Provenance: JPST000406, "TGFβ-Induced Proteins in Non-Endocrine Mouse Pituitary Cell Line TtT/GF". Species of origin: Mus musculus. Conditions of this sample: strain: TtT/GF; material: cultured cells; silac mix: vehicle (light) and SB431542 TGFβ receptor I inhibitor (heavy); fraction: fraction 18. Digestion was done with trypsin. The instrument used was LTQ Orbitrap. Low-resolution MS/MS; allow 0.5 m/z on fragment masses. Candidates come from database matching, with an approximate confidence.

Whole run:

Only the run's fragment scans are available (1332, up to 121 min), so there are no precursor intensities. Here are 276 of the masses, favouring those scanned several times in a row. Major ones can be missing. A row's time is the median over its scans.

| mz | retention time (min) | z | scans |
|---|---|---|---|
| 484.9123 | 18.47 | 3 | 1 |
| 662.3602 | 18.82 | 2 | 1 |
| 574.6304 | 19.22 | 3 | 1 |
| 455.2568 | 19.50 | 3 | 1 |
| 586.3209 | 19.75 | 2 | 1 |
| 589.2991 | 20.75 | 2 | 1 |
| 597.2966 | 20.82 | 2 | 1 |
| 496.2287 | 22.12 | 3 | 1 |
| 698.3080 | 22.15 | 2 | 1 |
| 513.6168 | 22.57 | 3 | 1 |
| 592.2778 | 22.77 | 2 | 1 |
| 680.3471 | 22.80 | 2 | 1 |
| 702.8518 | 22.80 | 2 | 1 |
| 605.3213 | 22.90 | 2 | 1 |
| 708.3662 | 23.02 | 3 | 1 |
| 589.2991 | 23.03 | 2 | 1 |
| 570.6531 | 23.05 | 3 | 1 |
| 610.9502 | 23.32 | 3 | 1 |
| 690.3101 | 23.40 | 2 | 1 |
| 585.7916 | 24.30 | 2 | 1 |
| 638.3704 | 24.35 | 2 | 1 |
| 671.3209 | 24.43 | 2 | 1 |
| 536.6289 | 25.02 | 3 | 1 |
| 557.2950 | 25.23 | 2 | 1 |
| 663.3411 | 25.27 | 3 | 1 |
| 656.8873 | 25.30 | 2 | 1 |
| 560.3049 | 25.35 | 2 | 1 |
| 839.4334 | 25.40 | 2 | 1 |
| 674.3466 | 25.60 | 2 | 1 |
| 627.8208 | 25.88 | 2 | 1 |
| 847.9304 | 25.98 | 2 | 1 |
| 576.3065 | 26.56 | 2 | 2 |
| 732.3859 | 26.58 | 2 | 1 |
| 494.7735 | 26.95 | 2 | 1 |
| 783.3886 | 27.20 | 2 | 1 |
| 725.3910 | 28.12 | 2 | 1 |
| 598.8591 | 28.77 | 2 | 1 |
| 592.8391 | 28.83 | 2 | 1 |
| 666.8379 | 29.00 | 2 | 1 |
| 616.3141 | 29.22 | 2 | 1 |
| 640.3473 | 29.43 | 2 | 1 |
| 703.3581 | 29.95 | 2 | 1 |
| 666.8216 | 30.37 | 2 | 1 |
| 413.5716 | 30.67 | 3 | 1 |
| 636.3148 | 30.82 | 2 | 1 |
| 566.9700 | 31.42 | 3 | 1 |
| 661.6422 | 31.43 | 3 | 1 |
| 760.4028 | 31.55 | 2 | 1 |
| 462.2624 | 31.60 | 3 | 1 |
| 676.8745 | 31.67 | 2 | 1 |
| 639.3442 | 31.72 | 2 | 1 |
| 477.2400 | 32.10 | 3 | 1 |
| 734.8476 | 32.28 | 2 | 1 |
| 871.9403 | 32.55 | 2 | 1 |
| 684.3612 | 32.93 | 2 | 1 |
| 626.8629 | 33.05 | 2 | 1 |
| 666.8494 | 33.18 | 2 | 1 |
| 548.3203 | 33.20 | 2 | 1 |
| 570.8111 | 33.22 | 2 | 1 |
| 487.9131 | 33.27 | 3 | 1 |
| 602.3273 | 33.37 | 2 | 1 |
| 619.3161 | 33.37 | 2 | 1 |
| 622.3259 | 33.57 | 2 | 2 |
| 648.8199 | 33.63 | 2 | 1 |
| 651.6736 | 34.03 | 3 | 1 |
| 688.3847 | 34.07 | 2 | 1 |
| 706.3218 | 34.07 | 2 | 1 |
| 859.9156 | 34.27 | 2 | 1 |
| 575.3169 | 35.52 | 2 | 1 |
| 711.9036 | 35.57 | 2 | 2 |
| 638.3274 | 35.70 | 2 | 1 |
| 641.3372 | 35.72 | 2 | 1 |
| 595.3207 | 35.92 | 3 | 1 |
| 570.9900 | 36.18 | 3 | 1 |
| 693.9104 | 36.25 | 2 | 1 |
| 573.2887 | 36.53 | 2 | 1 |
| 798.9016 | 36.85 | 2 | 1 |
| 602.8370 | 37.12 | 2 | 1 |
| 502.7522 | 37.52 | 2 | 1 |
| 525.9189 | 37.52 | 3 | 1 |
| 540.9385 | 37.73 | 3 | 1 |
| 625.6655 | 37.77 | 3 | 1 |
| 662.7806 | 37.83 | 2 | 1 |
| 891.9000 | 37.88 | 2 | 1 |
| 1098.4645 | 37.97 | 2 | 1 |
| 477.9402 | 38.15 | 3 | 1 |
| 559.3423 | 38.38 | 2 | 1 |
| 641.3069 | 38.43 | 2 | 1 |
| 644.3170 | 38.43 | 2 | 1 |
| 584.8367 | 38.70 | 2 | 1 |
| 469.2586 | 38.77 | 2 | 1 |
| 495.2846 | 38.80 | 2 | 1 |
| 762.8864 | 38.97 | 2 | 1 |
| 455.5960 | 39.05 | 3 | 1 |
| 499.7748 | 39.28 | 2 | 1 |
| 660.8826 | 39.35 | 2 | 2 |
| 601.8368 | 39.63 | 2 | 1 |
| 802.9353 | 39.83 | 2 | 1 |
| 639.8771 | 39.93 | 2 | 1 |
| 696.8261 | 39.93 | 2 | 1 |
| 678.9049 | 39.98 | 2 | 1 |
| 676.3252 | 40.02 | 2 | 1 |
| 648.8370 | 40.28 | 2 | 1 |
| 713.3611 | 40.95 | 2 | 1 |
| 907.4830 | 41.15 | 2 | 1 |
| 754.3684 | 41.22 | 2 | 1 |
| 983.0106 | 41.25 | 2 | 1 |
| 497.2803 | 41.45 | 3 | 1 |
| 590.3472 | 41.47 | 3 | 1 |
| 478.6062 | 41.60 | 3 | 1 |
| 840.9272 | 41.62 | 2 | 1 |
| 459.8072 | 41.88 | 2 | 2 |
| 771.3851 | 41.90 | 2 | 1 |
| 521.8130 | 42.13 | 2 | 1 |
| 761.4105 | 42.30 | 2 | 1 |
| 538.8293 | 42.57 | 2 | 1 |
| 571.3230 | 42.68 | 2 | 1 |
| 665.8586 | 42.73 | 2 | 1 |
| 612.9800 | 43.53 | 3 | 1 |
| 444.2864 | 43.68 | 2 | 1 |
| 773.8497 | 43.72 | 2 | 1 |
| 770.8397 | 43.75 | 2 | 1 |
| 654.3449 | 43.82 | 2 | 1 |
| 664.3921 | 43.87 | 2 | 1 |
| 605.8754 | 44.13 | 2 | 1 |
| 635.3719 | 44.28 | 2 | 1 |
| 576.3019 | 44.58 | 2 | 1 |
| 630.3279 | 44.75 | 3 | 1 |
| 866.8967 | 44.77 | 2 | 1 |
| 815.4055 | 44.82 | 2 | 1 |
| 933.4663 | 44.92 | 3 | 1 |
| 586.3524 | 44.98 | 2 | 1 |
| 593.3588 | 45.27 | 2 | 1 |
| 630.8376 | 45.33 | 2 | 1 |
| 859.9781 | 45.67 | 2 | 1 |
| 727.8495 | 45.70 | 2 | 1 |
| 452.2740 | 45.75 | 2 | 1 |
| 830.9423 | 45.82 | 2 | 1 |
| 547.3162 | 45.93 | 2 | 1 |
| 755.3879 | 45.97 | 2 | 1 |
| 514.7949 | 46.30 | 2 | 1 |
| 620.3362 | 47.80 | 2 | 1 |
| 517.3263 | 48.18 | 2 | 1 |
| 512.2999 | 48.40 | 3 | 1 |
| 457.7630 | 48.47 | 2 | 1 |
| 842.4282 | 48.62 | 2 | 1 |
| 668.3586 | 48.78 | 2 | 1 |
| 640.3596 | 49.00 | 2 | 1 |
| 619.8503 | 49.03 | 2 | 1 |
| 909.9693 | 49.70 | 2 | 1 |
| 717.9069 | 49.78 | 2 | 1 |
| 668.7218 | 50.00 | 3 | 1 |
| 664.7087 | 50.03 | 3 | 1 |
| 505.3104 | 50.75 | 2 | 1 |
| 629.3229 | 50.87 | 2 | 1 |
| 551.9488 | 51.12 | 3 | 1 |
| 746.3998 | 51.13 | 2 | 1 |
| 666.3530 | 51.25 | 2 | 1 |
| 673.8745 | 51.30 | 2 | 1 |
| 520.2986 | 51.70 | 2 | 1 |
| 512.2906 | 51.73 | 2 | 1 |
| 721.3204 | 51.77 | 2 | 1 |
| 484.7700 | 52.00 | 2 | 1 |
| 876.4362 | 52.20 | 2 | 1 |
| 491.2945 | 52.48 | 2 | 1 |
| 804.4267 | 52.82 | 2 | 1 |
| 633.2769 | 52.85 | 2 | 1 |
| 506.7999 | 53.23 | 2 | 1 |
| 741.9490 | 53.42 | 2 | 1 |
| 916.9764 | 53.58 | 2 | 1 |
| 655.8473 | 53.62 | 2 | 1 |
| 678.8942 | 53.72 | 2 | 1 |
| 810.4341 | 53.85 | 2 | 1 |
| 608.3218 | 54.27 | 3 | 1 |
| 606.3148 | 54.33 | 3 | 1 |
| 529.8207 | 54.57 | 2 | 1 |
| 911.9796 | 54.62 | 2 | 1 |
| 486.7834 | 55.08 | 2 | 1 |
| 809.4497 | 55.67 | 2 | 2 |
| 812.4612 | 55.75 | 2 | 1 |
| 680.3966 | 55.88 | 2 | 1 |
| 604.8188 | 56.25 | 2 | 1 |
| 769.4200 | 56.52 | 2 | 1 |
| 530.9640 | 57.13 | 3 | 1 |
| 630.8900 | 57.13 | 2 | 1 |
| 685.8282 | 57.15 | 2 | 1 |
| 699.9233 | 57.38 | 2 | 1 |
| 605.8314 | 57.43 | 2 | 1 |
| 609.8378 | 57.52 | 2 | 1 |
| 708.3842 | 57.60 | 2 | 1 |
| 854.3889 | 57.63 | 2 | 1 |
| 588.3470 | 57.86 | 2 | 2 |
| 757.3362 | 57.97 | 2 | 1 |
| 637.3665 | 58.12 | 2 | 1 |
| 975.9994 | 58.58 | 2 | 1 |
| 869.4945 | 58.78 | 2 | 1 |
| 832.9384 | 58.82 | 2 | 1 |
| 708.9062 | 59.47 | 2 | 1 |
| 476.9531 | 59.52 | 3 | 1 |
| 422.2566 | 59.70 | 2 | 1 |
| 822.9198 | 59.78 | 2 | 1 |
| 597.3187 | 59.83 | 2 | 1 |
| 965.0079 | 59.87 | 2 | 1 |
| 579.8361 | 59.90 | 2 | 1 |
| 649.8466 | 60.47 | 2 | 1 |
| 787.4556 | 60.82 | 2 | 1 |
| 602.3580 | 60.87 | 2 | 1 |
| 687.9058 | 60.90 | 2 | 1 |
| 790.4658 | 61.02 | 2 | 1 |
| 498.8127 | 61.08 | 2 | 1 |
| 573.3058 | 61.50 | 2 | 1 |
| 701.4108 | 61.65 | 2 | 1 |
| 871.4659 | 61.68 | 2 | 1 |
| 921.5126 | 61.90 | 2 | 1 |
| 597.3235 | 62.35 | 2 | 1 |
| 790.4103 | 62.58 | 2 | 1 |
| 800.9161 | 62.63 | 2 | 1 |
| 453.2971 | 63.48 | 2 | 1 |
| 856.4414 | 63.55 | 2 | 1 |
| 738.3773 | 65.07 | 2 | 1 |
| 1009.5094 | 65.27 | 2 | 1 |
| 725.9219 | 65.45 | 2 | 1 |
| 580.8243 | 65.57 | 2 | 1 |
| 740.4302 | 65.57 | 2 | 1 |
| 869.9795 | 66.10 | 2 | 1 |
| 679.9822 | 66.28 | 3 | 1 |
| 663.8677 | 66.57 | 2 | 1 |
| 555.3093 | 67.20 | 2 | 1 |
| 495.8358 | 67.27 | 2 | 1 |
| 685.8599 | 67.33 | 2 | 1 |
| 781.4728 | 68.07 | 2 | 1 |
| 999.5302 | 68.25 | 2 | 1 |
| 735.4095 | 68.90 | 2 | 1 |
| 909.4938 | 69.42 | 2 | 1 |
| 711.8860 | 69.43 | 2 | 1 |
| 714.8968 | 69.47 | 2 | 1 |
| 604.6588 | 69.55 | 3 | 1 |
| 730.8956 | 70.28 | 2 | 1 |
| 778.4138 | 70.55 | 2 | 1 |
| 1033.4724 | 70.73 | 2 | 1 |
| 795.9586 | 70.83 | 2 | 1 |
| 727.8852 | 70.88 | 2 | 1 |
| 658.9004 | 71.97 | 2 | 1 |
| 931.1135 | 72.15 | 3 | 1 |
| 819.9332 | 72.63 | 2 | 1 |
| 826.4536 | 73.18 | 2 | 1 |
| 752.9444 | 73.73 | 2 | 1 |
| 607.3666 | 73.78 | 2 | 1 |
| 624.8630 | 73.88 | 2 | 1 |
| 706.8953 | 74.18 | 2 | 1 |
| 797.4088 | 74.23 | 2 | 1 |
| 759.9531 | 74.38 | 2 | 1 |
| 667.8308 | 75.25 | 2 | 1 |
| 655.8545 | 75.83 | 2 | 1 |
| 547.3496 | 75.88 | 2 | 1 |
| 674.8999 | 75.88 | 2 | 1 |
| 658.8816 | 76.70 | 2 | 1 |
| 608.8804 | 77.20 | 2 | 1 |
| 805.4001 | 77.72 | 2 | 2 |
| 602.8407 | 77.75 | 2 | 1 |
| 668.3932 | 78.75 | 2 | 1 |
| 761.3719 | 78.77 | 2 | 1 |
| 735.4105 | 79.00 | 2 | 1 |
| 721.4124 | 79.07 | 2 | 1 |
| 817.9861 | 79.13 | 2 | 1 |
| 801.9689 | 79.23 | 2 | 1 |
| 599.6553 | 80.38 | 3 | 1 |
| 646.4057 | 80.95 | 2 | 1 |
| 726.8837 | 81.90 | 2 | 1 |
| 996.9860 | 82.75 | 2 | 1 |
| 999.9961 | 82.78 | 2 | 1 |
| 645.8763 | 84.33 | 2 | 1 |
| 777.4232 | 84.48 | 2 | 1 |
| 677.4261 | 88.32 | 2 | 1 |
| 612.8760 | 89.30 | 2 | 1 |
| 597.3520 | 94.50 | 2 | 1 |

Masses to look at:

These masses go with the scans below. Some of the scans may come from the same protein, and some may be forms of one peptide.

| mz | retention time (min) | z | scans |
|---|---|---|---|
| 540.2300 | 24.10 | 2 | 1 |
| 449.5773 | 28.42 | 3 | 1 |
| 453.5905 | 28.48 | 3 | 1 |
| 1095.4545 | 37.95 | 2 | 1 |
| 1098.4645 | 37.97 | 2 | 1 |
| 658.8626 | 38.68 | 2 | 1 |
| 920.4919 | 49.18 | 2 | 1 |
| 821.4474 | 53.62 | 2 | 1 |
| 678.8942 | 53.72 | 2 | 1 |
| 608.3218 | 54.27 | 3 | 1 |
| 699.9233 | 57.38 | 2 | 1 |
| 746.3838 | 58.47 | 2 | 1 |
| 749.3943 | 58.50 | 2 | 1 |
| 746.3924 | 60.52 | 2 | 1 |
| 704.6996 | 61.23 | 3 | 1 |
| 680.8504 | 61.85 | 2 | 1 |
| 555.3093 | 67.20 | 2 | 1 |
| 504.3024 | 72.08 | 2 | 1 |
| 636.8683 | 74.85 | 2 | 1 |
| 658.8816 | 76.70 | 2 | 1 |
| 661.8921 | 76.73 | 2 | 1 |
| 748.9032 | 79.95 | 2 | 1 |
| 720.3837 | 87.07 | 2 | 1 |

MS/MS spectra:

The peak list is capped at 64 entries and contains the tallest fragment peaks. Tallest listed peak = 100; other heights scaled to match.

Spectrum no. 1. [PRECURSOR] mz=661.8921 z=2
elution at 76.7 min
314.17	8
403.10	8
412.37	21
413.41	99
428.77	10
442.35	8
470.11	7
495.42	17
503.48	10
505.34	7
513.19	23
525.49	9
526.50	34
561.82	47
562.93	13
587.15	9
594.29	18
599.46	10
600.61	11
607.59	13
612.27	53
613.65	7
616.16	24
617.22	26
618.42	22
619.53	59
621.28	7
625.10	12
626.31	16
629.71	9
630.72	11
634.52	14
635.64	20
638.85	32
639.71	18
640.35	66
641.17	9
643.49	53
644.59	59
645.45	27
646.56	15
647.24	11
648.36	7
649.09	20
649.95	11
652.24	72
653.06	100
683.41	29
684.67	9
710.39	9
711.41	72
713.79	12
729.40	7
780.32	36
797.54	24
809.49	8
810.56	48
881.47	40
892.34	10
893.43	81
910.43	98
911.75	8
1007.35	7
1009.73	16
Peak identities: {"y(3) +PYK(+6)": 413.41, "y(4) +L": 526.50, "y(5) +N": 640.35, "y(6) +A": 711.41, "y(7) +V": 810.56, "y(8) +A": 881.47, "y(9) +Q": 1009.73, "y(9)²⁺": 505.34, "y(10)²⁺ +L": 561.82, "b(3) +SLL": 314.17, "b(4) +Q": 442.35, "b(5) +A": 513.19, "b(6) +V": 612.27, "b(7) +A": 683.41, "b(8) +N": 797.54, "b(9) +L": 910.43, "b(10) +P": 1007.35, "b(5)-H2O": 495.42, "b(6)-H2O": 594.29, "parent-H2O²⁺": 653.06, "y(5)+i": 641.17}
Call: SLLQAVANLPYK(+6)
Posterior probability: 99%

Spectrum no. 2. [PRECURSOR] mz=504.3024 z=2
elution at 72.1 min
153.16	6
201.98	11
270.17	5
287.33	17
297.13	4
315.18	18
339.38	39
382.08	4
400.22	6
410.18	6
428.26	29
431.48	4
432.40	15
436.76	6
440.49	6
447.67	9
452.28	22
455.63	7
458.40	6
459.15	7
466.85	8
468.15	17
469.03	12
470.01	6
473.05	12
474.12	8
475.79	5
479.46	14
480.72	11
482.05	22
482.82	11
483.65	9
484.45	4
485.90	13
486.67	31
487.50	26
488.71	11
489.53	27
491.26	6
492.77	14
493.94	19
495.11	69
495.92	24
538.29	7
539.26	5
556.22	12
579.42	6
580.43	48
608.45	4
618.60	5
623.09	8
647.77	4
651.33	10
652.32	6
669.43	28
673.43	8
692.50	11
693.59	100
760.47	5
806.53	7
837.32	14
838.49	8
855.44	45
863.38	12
Peak identities: {"y(1) +K(+6)": 153.16, "y(2) +W": 339.38, "y(3) +L": 452.28, "y(4) +Q": 580.43, "y(5) +L": 693.59, "y(6) +L": 806.53, "y(7)²⁺ +G": 432.40, "b(3) +SGG": 201.98, "b(4) +L": 315.18, "b(5) +L": 428.26, "b(6) +Q": 556.22, "b(7) +L": 669.43, "b(8) +W": 855.44, "b(4)-H2O": 297.13, "b(5)-H2O": 410.18, "b(6)-H2O": 538.29, "b(7)-H2O": 651.33, "a(5)": 400.22, "parent-H2O²⁺": 495.11}
Call: SGGLLQLWK(+6)
Posterior probability: 99%

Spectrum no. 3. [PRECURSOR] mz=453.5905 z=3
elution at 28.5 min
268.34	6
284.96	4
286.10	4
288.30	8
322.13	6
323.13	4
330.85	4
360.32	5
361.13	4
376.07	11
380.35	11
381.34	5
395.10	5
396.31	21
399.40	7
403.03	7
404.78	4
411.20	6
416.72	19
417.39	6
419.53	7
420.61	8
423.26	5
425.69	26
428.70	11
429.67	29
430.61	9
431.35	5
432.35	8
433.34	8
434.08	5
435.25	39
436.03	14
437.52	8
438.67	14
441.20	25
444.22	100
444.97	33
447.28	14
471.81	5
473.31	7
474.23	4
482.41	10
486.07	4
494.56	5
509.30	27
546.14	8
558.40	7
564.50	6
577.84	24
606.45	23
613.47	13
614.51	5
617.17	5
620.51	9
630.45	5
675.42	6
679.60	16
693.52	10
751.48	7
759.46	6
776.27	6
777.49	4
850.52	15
Peak identities: {"y(2) +SR(+6)": 268.34, "y(3) +Q": 396.31, "y(4) +I": 509.30, "y(6) +AV": 679.60, "y(10)²⁺": 577.84, "y(11)²⁺ +G": 606.45, "b(7)": 751.48, "b(7)²⁺": 376.07, "b(8) +V": 850.52, "b(8)²⁺": 425.69, "b(9)²⁺ +I": 482.41, "y(8)-H2O²⁺": 444.22}
Call: FGSR(+6)PEAVIQSR(+6)
Posterior probability: 99%

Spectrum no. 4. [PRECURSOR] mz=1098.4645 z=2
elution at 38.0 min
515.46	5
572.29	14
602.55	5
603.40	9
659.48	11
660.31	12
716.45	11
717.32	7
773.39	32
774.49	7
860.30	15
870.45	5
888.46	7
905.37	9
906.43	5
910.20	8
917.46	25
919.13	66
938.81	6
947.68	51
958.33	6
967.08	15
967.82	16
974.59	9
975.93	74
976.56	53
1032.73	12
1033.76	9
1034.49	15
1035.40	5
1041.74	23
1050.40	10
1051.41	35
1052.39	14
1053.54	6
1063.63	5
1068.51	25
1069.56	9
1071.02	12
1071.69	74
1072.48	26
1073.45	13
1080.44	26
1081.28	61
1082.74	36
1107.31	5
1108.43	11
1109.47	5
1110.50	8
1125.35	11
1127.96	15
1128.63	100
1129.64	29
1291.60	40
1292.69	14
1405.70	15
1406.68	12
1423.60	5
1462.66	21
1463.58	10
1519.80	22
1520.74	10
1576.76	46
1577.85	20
Peak identities: {"y(5)": 515.46, "y(6) +G": 572.29, "y(7) +S": 659.48, "y(8) +G": 716.45, "y(9) +G": 773.39, "y(11) +GS": 917.46, "y(12) +G": 974.59, "y(13) +P": 1071.69, "y(14) +G": 1128.63, "y(15) +Y": 1291.60, "y(16) +N": 1405.70, "y(18) +GG": 1519.80, "y(19) +G": 1576.76, "y(20)²⁺ +Y": 870.45, "y(21)²⁺ +P": 919.13, "y(22)²⁺ +G": 947.68, "y(23)²⁺ +G": 975.93, "y(24)²⁺ +M": 1041.74, "b(10)": 905.37, "b(11) +Y": 1068.51, "b(16)": 1423.60, "b(6)-NH3": 603.40, "b(7)-NH3": 660.31, "b(10)-NH3": 888.46, "b(11)-H2O": 1050.40, "b(11)-NH3": 1051.41, "b(12)-NH3": 1108.43, "y(17) or b(17)-H2O": 1462.66, "b(10)+i": 906.43, "b(11)-NH3+i": 1052.39, "b(11)+i": 1069.56, "b(12)-NH3+i": 1109.47, "y(14)+i": 1129.64, "y(15)+i": 1292.69, "y(16)+i": 1406.68, "y(18)+i": 1520.74, "y(19)+i": 1577.85}
Call: NMGGPYGGGNYGPGGSGGSGGYGGR(+6)
Posterior probability: 99%

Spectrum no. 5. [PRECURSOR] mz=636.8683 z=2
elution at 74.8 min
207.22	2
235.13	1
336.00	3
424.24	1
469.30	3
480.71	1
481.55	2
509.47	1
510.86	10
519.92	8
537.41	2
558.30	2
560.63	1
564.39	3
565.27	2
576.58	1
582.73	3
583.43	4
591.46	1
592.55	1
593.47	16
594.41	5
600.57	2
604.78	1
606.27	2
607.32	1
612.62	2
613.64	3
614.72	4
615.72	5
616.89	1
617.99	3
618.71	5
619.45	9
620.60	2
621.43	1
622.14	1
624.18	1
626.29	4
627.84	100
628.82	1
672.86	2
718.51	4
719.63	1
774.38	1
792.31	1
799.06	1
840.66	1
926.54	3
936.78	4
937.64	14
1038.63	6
Peak identities: {"y(9)": 937.64, "y(9)²⁺": 469.30, "y(10) +T": 1038.63, "y(10)²⁺": 519.92, "y(11)²⁺ +F": 593.47, "y(10)-H2O²⁺": 510.86, "parent-H2O²⁺": 627.84}
Call: SFTPVFLGSALK(+6)
Posterior probability: 99%

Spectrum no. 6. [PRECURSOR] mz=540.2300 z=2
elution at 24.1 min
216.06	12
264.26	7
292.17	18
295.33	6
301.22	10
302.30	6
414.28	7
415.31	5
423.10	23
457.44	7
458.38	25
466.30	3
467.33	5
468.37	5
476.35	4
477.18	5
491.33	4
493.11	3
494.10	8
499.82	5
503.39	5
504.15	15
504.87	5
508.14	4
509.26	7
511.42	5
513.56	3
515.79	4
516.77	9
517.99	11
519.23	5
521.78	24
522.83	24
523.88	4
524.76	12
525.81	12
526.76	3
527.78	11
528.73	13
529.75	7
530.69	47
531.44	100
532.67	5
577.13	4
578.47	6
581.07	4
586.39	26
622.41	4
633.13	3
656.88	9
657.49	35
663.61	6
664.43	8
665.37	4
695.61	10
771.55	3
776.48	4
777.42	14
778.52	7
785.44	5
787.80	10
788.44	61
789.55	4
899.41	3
Peak identities: {"y(2) +NR(+6)": 295.33, "y(3) +Y": 458.38, "y(4) +Q": 586.39, "y(5) +A": 657.49, "y(6) +M": 788.44, "b(2) +C(cam)M": 292.17, "b(3) +M": 423.10, "b(4) +A": 494.10, "b(5) +Q": 622.41, "b(6) +Y": 785.44, "b(7) +N": 899.41, "b(4)-H2O": 476.35, "a(2)": 264.26, "parent-H2O²⁺": 531.44, "y(6)+i": 789.55}
Call: C(cam)MMAQYNR(+6)
Posterior probability: 99%

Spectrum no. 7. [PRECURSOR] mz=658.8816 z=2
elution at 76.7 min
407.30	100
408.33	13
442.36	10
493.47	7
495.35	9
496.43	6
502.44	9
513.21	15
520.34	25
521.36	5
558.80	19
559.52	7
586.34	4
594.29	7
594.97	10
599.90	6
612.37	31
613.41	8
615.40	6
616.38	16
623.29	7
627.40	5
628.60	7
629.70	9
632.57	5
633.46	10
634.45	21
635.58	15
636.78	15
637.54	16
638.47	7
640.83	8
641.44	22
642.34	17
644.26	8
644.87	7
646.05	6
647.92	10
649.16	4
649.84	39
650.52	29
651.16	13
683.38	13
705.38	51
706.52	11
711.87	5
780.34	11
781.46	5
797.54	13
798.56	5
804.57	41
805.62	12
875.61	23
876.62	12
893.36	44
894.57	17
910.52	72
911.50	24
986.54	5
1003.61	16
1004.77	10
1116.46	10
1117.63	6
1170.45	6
Against scan 1, this peptide measures about 6.02 Da lighter. The peaks in common include scan 1's b(4), b(5), b(6), b(7), b(8) and b(9). Moved by the same mass: that scan's y(3) to 407.30, y(4) to 520.34, y(5) to 634.45, y(6) to 705.38, y(7) to 804.57.
Peak identities: {"y(3) +PYK": 407.30, "y(4) +L": 520.34, "y(5) +N": 634.45, "y(6) +A": 705.38, "y(7) +V": 804.57, "y(8) +A": 875.61, "y(9) +Q": 1003.61, "y(10) +L": 1116.46, "y(10)²⁺": 558.80, "y(11)²⁺ +L": 615.40, "b(4)": 442.36, "b(5) +A": 513.21, "b(6) +V": 612.37, "b(7) +A": 683.38, "b(8) +N": 797.54, "b(9) +L": 910.52, "y(5)-H2O": 616.38, "y(9)-NH3": 986.54, "b(5)-H2O": 495.35, "b(6)-H2O": 594.29, "y(9)²⁺ or y(4)-H2O": 502.44, "parent-H2O²⁺": 649.84, "y(3)+i": 408.33, "y(4)+i": 521.36, "b(6)+i": 613.41, "y(6)+i": 706.52, "b(8)+i": 798.56, "y(7)+i": 805.62, "y(8)+i": 876.62, "b(9)+i": 911.50, "y(9)+i": 1004.77, "y(10)+i": 1117.63}
Call: SLLQAVANLPYK
Posterior probability: 99%

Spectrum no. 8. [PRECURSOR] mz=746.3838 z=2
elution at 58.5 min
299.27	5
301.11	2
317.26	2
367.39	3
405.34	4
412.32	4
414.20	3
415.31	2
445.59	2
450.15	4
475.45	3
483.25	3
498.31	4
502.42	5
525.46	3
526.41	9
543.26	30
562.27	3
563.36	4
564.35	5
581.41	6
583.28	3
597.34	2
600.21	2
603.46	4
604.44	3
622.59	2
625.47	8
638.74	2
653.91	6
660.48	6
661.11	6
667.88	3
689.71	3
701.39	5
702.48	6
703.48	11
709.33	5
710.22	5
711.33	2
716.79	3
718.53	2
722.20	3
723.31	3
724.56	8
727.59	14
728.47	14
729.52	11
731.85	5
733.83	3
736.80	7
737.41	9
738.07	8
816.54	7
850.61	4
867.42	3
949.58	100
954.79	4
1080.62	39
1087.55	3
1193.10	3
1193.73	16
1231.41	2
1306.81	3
Peak identities: {"y(4)": 405.34, "y(6) +GY": 625.47, "y(9) +PNI": 949.58, "y(10) +M": 1080.62, "y(11) +L": 1193.73, "y(11)²⁺": 597.34, "y(12) +I": 1306.81, "y(12)²⁺": 653.91, "b(3) +GQI": 299.27, "b(4) +L": 412.32, "b(5) +M": 543.26, "b(10)": 1087.55, "b(5)-H2O": 525.46, "b(5)-NH3": 526.41, "b(8)-NH3": 850.61}
Call: GQILMPNIGYGSNK
Posterior probability: 99%

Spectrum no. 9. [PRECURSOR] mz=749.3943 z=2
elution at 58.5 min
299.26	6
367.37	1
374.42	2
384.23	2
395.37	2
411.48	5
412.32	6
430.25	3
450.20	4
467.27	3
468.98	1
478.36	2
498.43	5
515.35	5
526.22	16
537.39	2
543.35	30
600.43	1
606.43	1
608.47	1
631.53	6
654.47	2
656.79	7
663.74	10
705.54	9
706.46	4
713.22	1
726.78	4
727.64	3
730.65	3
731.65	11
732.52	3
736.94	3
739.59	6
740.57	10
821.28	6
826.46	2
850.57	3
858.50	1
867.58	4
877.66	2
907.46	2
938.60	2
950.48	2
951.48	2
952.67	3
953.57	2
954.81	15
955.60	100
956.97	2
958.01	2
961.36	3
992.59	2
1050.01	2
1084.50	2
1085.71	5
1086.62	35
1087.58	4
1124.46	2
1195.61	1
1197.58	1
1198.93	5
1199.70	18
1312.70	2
Relative to scan 8, this peptide measures about 6.02 Da heavier. The peaks in common include that scan's b(3), b(4) and b(5). Shifted by that mass: scan 8's y(6) to 631.53, y(9) to 955.60, y(10) to 1086.62, y(11) to 1199.70, y(12) to 1312.70.
Peak identities: {"y(6)": 631.53, "y(9) +PNI": 955.60, "y(9)²⁺": 478.36, "y(10) +M": 1086.62, "y(11) +L": 1199.70, "y(12) +I": 1312.70, "b(3) +GQI": 299.26, "b(4) +L": 412.32, "b(5) +M": 543.35, "b(8) +PNI": 867.58, "b(5)-NH3": 526.22, "b(8)-NH3": 850.57, "a(5)": 515.35, "parent-H2O²⁺": 740.57}
Call: GQILMPNIGYGSNK(+6)
Posterior probability: 99%

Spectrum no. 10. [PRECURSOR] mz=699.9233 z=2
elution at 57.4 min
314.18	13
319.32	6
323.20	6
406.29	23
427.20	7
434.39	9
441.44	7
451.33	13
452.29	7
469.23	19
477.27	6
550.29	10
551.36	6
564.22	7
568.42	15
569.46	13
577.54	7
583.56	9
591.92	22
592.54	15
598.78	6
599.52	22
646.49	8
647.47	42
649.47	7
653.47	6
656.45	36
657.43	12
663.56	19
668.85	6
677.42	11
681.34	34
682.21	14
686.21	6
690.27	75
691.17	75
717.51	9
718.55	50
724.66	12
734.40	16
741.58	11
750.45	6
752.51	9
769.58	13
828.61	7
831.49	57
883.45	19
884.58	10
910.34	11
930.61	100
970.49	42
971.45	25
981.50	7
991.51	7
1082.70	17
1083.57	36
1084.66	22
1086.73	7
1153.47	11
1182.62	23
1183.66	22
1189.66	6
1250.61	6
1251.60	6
Peak identities: {"y(3) +LGK(+6)": 323.20, "y(4) +Q": 451.33, "y(6) +PV": 647.47, "y(7) +A": 718.55, "y(8) +L": 831.49, "y(9) +V": 930.61, "y(11) +GV": 1086.73, "y(13)²⁺ +PN": 649.47, "b(5)": 469.23, "b(6) +V": 568.42, "b(7) +L": 681.34, "b(8) +A": 752.51, "b(12)": 1189.66, "b(8)-H2O": 734.40, "a(5)": 441.44, "a(7)": 653.47, "y(5) or b(6)-H2O": 550.29, "parent-H2O²⁺": 691.17, "b(7)+i": 682.21}
Call: TPNGVVLAPVQLGK(+6)
Posterior probability: 99%

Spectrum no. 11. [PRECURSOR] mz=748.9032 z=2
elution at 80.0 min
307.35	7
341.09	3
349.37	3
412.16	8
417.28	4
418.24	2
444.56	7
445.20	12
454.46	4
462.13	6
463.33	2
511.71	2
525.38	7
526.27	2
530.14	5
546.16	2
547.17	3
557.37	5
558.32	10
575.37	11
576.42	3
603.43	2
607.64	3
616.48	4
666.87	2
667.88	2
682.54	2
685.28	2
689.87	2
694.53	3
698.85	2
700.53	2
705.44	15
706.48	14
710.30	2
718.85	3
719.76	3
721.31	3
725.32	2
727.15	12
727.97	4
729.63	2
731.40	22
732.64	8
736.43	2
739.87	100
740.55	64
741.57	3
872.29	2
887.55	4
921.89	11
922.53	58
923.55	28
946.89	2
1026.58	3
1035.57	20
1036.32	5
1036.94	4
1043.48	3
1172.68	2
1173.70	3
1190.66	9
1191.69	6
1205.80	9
Peak identities: {"y(3) +PGK(+6)": 307.35, "y(4) +F": 454.46, "y(5) +A": 525.38, "y(8) +PWN": 922.53, "y(9) +I": 1035.57, "y(11) +GI": 1205.80, "y(11)²⁺": 603.43, "b(5)": 575.37, "b(9)": 1043.48, "b(10) +F": 1190.66, "b(4)-NH3": 445.20, "b(5)-H2O": 557.37, "b(5)-NH3": 558.32, "b(9)-NH3": 1026.58, "b(10)-H2O": 1172.68, "b(10)-NH3": 1173.70, "parent-H2O²⁺": 739.87, "y(5)+i": 526.27, "b(5)+i": 576.42, "y(8)+i": 923.55, "b(10)+i": 1191.69}
Call: QYGIIPWNAFPGK(+6)
Posterior probability: 99%

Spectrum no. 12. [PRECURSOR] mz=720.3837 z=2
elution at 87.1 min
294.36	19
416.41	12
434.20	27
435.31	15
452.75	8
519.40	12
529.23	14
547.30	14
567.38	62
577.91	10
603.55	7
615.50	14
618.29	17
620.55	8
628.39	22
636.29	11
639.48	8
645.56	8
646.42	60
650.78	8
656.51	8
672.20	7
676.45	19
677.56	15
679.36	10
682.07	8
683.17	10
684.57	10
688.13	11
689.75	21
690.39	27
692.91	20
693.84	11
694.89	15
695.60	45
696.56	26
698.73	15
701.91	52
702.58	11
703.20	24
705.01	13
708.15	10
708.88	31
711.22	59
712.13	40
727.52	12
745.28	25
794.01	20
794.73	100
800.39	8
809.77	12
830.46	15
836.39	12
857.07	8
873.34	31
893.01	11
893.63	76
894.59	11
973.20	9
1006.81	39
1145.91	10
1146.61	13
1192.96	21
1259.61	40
Peak identities: {"y(2) +LR(+6)": 294.36, "y(4) +C(cam)L": 567.38, "y(5) +Q": 695.60, "y(6) +V": 794.73, "y(7) +V": 893.63, "y(8) +L": 1006.81, "y(9) +W": 1192.96, "b(3) +C(cam)SW": 434.20, "b(4) +L": 547.30, "b(5) +V": 646.42, "b(6) +V": 745.28, "b(7) +Q": 873.34, "b(9) +C(cam)L": 1146.61, "b(10) +L": 1259.61, "b(4)-H2O": 529.23, "b(5)-H2O": 628.39, "b(6)-H2O": 727.52, "a(4)": 519.40, "parent-H2O²⁺": 711.22, "y(5)+i": 696.56, "y(7)+i": 894.59}
Call: C(cam)SWLVVQC(cam)LLR(+6)
Posterior probability: 99%

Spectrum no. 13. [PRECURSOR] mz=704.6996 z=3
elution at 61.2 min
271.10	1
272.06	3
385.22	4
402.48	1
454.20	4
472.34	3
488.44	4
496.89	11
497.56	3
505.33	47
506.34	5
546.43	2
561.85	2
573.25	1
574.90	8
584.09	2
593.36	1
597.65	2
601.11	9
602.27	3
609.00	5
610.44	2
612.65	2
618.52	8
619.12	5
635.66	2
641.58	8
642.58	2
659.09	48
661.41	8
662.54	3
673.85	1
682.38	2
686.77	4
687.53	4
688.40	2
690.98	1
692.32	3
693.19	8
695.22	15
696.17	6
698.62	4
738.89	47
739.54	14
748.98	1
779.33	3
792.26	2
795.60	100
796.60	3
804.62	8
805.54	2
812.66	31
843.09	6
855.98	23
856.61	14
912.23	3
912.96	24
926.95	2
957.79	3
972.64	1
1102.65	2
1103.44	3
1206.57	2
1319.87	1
Peak identities: {"y(4)": 505.33, "y(8)²⁺": 496.89, "y(10)²⁺ +GV": 574.90, "y(11)²⁺ +A": 610.44, "y(12)²⁺ +P": 659.09, "y(13)²⁺ +C(cam)": 738.89, "y(14)²⁺ +F": 812.66, "y(15)²⁺ +S": 855.98, "y(16)²⁺ +L": 912.96, "b(14)²⁺": 804.62, "b(2)-NH3": 272.06, "b(3)-NH3": 385.22, "b(6)-NH3": 779.33, "b(10)-NH3": 1103.44, "b(14)-H2O²⁺": 795.60, "y(4)+i": 506.34}
Call: QC(cam)LSFC(cam)PAGVPIR(+6)DPNIR(+6)
Posterior probability: 99%

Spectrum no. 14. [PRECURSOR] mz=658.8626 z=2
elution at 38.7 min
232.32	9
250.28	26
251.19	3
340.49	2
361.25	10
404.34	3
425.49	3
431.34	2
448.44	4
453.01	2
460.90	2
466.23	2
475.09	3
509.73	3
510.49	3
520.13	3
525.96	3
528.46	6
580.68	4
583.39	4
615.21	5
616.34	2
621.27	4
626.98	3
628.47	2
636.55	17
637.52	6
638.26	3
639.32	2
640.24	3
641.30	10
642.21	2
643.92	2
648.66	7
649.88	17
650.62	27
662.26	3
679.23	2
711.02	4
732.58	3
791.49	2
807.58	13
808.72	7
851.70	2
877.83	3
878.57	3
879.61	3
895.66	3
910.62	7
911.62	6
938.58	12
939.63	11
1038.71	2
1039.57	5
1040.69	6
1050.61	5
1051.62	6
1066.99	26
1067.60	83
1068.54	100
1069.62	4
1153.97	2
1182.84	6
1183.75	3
Peak identities: {"y(2) +PK(+6)": 250.28, "y(4) +ME": 510.49, "y(5) +Q": 638.26, "b(7)": 807.58, "b(8) +M": 938.58, "b(9) +E": 1067.60, "y(2)-H2O": 232.32, "y(3)-H2O": 361.25, "b(4)-H2O": 448.44, "b(9)-NH3": 1050.61, "a(9)": 1039.57, "parent-H2O²⁺": 649.88, "b(7)+i": 808.72}
Call: R(+6)GVFNVQMEPK(+6)
Posterior probability: 99%

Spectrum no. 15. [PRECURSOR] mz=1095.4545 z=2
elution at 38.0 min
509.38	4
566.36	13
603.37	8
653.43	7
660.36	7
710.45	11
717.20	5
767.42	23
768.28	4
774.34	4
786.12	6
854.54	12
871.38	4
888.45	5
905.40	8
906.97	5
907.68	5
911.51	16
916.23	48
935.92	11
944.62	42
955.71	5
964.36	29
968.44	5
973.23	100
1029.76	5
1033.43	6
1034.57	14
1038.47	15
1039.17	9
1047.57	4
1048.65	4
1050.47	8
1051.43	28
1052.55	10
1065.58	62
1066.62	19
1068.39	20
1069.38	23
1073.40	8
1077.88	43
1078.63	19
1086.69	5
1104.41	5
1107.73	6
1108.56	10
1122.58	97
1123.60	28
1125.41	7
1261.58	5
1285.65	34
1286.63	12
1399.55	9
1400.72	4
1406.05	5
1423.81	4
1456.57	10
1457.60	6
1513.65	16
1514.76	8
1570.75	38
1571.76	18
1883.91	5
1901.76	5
Relative to scan 4, the neutral mass is about 6.02 Da lighter. Shared peaks include that scan's b(10), b(11) and b(16). Shifted by that mass: scan 4's y(5) to 509.38, y(6) to 566.36, y(7) to 653.43, y(8) to 710.45, y(9) to 767.42.
Peak identities: {"y(5)": 509.38, "y(6) +G": 566.36, "y(7) +S": 653.43, "y(8) +G": 710.45, "y(9) +G": 767.42, "y(10) +S": 854.54, "y(11) +G": 911.51, "y(12) +G": 968.44, "y(13) +P": 1065.58, "y(14) +G": 1122.58, "y(15) +Y": 1285.65, "y(16) +N": 1399.55, "y(17) +G": 1456.57, "y(18) +G": 1513.65, "y(19) +G": 1570.75, "y(19)²⁺": 786.12, "y(21)²⁺ +PY": 916.23, "y(22)²⁺ +G": 944.62, "y(23)²⁺ +G": 973.23, "y(24)²⁺ +M": 1038.47, "b(10)": 905.40, "b(11) +Y": 1068.39, "b(12) +G": 1125.41, "b(16)": 1423.81, "b(22)": 1901.76, "y(13)-H2O": 1047.57, "y(13)-NH3": 1048.65, "y(21)-H2O²⁺": 906.97, "b(6)-NH3": 603.37, "b(7)-NH3": 660.36, "b(9)-NH3": 774.34, "b(10)-NH3": 888.45, "b(11)-H2O": 1050.47, "b(11)-NH3": 1051.43, "b(12)-NH3": 1108.56, "b(14)-H2O": 1261.58, "b(22)-H2O": 1883.91, "parent-H2O²⁺": 1086.69, "y(9)+i": 768.28, "b(11)-NH3+i": 1052.55, "y(13)+i": 1066.62, "y(14)+i": 1123.60, "y(15)+i": 1286.63, "y(16)+i": 1400.72, "y(17)+i": 1457.60, "y(18)+i": 1514.76, "y(19)+i": 1571.76}
Call: NMGGPYGGGNYGPGGSGGSGGYGGR
Posterior probability: 99%

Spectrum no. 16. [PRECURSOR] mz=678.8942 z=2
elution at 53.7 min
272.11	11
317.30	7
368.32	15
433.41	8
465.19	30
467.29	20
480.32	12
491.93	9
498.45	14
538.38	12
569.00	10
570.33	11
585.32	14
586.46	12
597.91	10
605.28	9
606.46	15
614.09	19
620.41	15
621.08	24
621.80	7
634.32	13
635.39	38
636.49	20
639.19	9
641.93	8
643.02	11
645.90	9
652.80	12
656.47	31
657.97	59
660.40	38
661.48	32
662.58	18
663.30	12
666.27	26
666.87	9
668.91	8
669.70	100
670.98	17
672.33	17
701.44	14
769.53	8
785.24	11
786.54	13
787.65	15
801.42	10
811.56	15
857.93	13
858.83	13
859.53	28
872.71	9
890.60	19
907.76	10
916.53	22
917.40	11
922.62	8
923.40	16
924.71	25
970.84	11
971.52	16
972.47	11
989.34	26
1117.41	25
Peak identities: no assignments
Call: no confident match

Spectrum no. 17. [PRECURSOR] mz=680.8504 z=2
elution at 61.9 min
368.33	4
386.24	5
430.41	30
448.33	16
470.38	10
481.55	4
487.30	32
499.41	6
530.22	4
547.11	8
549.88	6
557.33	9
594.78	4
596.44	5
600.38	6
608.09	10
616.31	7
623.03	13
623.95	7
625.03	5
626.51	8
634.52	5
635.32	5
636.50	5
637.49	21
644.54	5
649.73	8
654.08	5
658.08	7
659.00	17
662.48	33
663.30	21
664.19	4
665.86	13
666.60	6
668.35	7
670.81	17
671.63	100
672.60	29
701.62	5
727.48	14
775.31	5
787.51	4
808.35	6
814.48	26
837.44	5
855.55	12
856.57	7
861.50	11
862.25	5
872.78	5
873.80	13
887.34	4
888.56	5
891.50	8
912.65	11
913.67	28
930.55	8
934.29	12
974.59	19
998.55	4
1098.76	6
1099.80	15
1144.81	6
Peak identities: {"y(4)": 470.38, "y(5) +S": 557.33, "y(7) +GL": 727.48, "y(8) +S": 814.48, "y(9) +V": 913.67, "y(10) +W": 1099.80, "b(3) +NFW": 448.33, "b(5) +VS": 634.52, "b(8) +GLS": 891.50, "b(3)-H2O": 430.41, "b(4)-NH3": 530.22, "b(5)-H2O": 616.31, "b(7)-NH3": 787.51, "parent-H2O²⁺": 671.63}
Call: NFWVSGLSSTTR(+6)
Posterior probability: 99%

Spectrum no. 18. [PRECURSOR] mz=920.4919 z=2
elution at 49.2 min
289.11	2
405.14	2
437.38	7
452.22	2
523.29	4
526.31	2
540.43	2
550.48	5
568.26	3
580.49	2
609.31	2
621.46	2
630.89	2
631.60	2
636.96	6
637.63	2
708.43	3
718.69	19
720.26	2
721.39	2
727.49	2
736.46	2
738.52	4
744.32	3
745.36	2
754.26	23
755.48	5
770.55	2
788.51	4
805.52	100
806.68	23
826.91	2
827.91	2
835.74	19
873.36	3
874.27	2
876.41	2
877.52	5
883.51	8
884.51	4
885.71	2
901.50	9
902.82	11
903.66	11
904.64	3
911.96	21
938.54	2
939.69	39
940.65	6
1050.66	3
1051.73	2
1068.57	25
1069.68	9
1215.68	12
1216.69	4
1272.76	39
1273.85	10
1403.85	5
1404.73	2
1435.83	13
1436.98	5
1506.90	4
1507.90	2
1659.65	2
Peak identities: {"y(3) +QQR(+6)": 437.38, "y(5) +AI": 621.46, "y(6) +S": 708.43, "y(7) +P": 805.52, "y(8) +K(+6)": 939.69, "y(9) +E": 1068.57, "y(10) +F": 1215.68, "y(11) +G": 1272.76, "y(12) +Y": 1435.83, "y(12)²⁺": 718.69, "y(13) +A": 1506.90, "y(13)²⁺": 754.26, "y(14)²⁺ +Y": 835.74, "b(4)": 405.14, "b(5) +Y": 568.26, "b(8) +GFE": 901.50, "b(13)": 1403.85, "y(7)-NH3": 788.51, "y(9)-H2O": 1050.66, "b(8)-H2O": 883.51, "a(5)": 540.43, "a(7)": 744.32, "y(7)+i": 806.68, "b(8)-H2O+i": 884.51, "y(8)+i": 940.65, "y(9)+i": 1069.68, "y(10)+i": 1216.69, "y(11)+i": 1273.85, "b(13)+i": 1404.73, "y(12)+i": 1436.98, "y(13)+i": 1507.90}
Call: GIYAYGFEK(+6)PSAIQQR(+6)
Posterior probability: 99%

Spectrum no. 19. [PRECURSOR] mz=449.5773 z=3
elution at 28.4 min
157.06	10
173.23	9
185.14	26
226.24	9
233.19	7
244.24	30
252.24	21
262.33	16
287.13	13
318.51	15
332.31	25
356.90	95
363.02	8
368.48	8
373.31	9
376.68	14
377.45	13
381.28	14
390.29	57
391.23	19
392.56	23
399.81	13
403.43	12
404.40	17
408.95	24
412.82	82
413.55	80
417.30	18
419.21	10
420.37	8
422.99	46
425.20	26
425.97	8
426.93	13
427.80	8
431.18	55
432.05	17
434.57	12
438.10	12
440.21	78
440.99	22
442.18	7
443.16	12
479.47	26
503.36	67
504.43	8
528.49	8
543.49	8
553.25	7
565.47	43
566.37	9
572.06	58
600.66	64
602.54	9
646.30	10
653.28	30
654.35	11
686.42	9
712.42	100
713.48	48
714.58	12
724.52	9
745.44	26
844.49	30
Peak identities: {"y(2) +SR": 262.33, "y(3) +Q": 390.29, "y(4) +I": 503.36, "y(5) +V": 602.54, "y(10)²⁺": 572.06, "y(11)²⁺ +G": 600.66, "b(7)": 745.44, "b(8) +V": 844.49, "b(8)²⁺": 422.99, "b(9)²⁺ +I": 479.47, "b(10)²⁺ +Q": 543.49, "y(2)-H2O": 244.24, "b(7)²⁺ or y(3)-NH3": 373.31, "y(3)+i": 391.23, "y(4)+i": 504.43}
Call: FGSRPEAVIQSR
Posterior probability: 99%

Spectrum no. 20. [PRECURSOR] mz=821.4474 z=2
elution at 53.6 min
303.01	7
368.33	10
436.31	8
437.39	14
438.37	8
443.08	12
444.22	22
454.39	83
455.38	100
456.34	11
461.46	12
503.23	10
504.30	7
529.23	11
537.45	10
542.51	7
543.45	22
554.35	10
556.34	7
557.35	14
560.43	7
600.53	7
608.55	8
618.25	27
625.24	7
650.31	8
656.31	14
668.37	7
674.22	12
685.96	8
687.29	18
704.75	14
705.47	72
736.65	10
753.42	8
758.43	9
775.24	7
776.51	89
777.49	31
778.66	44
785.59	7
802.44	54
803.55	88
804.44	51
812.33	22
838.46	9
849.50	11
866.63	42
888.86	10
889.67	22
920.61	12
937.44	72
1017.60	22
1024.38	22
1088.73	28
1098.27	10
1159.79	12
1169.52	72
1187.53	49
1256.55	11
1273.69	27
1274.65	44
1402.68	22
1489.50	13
Peak identities: {"y(3) +QSK(+6)": 368.33, "y(4) +S": 455.38, "y(5) +Y": 618.25, "y(6) +S": 705.47, "y(7) +A": 776.51, "y(8) +L": 889.67, "y(9) +Q": 1017.60, "y(10) +A": 1088.73, "y(11) +A": 1159.79, "y(12) +N": 1273.69, "y(14)²⁺ +VV": 736.65, "b(6)": 554.35, "b(7) +A": 625.24, "b(8) +Q": 753.42, "b(9) +L": 866.63, "b(10) +A": 937.44, "b(12) +SY": 1187.53, "b(13) +S": 1274.65, "b(14) +Q": 1402.68, "y(4)-H2O": 437.39, "y(5)-H2O": 600.53, "y(7)-H2O": 758.43, "b(6)-NH3": 537.45, "b(7)-NH3": 608.55, "b(9)-NH3": 849.50, "b(10)-NH3": 920.61, "y(13)²⁺ or y(6)-H2O": 687.29, "b(13)-H2O or y(12)-NH3": 1256.55, "parent-H2O²⁺": 812.33, "y(4)+i": 456.34, "y(7)+i": 777.49}
Call: AVVVNAAQLASYSQSK(+6)
Posterior probability: 99%

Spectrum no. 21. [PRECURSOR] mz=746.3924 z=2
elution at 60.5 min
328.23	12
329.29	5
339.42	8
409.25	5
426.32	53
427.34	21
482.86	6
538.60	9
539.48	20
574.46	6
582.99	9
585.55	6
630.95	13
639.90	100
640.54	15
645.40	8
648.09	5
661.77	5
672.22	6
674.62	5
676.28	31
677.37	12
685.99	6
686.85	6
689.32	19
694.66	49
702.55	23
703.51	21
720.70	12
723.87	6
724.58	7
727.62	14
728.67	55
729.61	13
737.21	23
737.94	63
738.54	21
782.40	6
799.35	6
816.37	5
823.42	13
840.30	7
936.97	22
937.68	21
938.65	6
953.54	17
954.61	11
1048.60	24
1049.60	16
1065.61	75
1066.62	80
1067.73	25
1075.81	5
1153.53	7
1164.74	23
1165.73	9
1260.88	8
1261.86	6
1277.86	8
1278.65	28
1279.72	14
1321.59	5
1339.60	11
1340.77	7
Peak identities: {"y(2) +WK(+6)": 339.42, "y(3) +S": 426.32, "y(4) +I": 539.48, "y(5) +H": 676.28, "y(6) +F": 823.42, "y(7) +N": 937.68, "y(8) +Q": 1065.61, "y(9) +V": 1164.74, "y(9)²⁺": 582.99, "y(10) +N": 1278.65, "y(10)²⁺": 639.90, "b(3) +NVN": 328.23, "b(4) +V": 427.34, "b(7) +QNF": 816.37, "b(8) +H": 953.54, "b(9) +I": 1066.62, "b(10) +S": 1153.53, "b(11) +W": 1339.60, "y(10)-H2O": 1260.88, "y(10)-H2O²⁺": 630.95, "b(11)-H2O": 1321.59, "b(9)-H2O or y(8)-NH3": 1048.60, "y(5)+i": 677.37, "y(7)+i": 938.65, "b(8)+i": 954.61, "b(9)+i": 1067.73, "y(9)+i": 1165.73, "y(10)-H2O+i": 1261.86, "y(10)+i": 1279.72, "b(11)+i": 1340.77}
Call: NVNVQNFHISWK(+6)
Posterior probability: 99%

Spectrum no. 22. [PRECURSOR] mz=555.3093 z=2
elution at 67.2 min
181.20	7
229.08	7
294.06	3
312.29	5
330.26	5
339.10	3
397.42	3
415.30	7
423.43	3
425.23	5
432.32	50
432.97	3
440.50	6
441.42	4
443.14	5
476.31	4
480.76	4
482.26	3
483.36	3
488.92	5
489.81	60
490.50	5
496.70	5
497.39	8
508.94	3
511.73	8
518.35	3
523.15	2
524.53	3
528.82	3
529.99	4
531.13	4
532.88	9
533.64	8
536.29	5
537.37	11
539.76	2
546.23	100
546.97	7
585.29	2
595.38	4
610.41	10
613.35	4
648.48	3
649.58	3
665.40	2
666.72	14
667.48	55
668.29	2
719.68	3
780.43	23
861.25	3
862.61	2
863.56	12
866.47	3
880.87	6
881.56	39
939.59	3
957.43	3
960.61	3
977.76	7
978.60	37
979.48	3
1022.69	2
Peak identities: {"y(3) +TWK(+6)": 440.50, "y(4) +G": 497.39, "y(5) +L": 610.41, "y(6) +G": 667.48, "y(7) +L": 780.43, "y(8) +T": 881.56, "y(9) +P": 978.60, "y(9)²⁺": 489.81, "b(2) +MP": 229.08, "b(3) +T": 330.26, "b(4) +L": 443.14, "b(6) +GL": 613.35, "b(9) +GTW": 957.43, "y(8)-H2O": 863.56, "y(8)-H2O²⁺": 432.32, "y(9)-H2O": 960.61, "b(3)-H2O": 312.29, "b(4)-H2O": 425.23, "b(5)-H2O": 482.26, "b(6)-H2O": 595.38, "b(9)-H2O": 939.59, "a(4)": 415.30, "parent-H2O²⁺": 546.23, "y(6)+i": 668.29, "y(9)+i": 979.48}
Call: MPTLGLGTWK(+6)
Posterior probability: 99%

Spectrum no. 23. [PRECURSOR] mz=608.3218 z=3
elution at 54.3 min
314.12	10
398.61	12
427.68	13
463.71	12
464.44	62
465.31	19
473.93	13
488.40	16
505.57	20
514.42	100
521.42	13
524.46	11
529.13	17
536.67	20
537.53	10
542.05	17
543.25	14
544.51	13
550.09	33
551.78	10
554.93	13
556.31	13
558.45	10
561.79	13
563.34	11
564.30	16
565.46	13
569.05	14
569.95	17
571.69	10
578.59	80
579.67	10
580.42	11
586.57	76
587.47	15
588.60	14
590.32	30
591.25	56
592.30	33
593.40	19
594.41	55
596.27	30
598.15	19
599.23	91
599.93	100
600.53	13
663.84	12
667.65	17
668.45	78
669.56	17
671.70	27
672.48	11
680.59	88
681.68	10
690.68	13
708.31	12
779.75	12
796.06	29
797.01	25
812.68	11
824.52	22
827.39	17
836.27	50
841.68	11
Peak identities: no assignments
Call: unknown

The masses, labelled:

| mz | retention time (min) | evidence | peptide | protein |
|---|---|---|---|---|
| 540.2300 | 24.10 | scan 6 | C(cam)MMAQYNR(+6) | Stip1 |
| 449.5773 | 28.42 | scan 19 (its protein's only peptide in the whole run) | FGSRPEAVIQSR | Lima1 (rests on one peptide) |
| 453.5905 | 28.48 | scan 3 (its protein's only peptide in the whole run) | FGSR(+6)PEAVIQSR(+6) | Lima1 (rests on one peptide) |
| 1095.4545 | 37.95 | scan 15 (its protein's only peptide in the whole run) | NMGGPYGGGNYGPGGSGGSGGYGGR | Hnrnpa2b1 (rests on one peptide) |
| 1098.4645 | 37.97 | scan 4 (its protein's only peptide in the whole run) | NMGGPYGGGNYGPGGSGGSGGYGGR(+6) | Hnrnpa2b1 (rests on one peptide) |
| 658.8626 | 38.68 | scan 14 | R(+6)GVFNVQMEPK(+6) | Eif2s1 |
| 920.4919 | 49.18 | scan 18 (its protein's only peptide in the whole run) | GIYAYGFEK(+6)PSAIQQR(+6) | Eif4a1 (or a close relative) (rests on one peptide) |
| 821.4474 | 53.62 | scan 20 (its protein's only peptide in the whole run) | AVVVNAAQLASYSQSK(+6) | Slc25a11 (rests on one peptide) |
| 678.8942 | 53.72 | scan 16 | unknown | - |
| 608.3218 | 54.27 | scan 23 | unknown | - |
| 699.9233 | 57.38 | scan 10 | TPNGVVLAPVQLGK(+6) | Dync1h1 |
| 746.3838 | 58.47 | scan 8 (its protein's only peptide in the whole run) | GQILMPNIGYGSNK | Rpl32 (rests on one peptide) |
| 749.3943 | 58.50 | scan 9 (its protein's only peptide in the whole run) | GQILMPNIGYGSNK(+6) | Rpl32 (rests on one peptide) |
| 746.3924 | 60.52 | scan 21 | NVNVQNFHISWK(+6) | Actn4 |
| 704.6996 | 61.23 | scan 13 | QC(cam)LSFC(cam)PAGVPIR(+6)DPNIR(+6) | Ly6c1 |
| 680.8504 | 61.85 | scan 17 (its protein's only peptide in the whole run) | NFWVSGLSSTTR(+6) | Safb (rests on one peptide) |
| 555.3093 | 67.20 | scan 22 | MPTLGLGTWK(+6) | Akr1b1 |
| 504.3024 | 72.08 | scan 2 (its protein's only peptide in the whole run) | SGGLLQLWK(+6) | Phlda3 (rests on one peptide) |
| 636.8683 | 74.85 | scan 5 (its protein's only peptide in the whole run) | SFTPVFLGSALK(+6) | Gfm1 (rests on one peptide) |
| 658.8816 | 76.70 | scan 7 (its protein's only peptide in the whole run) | SLLQAVANLPYK | Col12a1 (rests on one peptide) |
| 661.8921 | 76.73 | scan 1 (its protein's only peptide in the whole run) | SLLQAVANLPYK(+6) | Col12a1 (rests on one peptide) |
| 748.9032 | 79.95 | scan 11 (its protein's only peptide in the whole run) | QYGIIPWNAFPGK(+6) | Gpm6b (rests on one peptide) |
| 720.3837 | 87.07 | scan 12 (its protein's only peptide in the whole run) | C(cam)SWLVVQC(cam)LLR(+6) | Fdps (rests on one peptide) |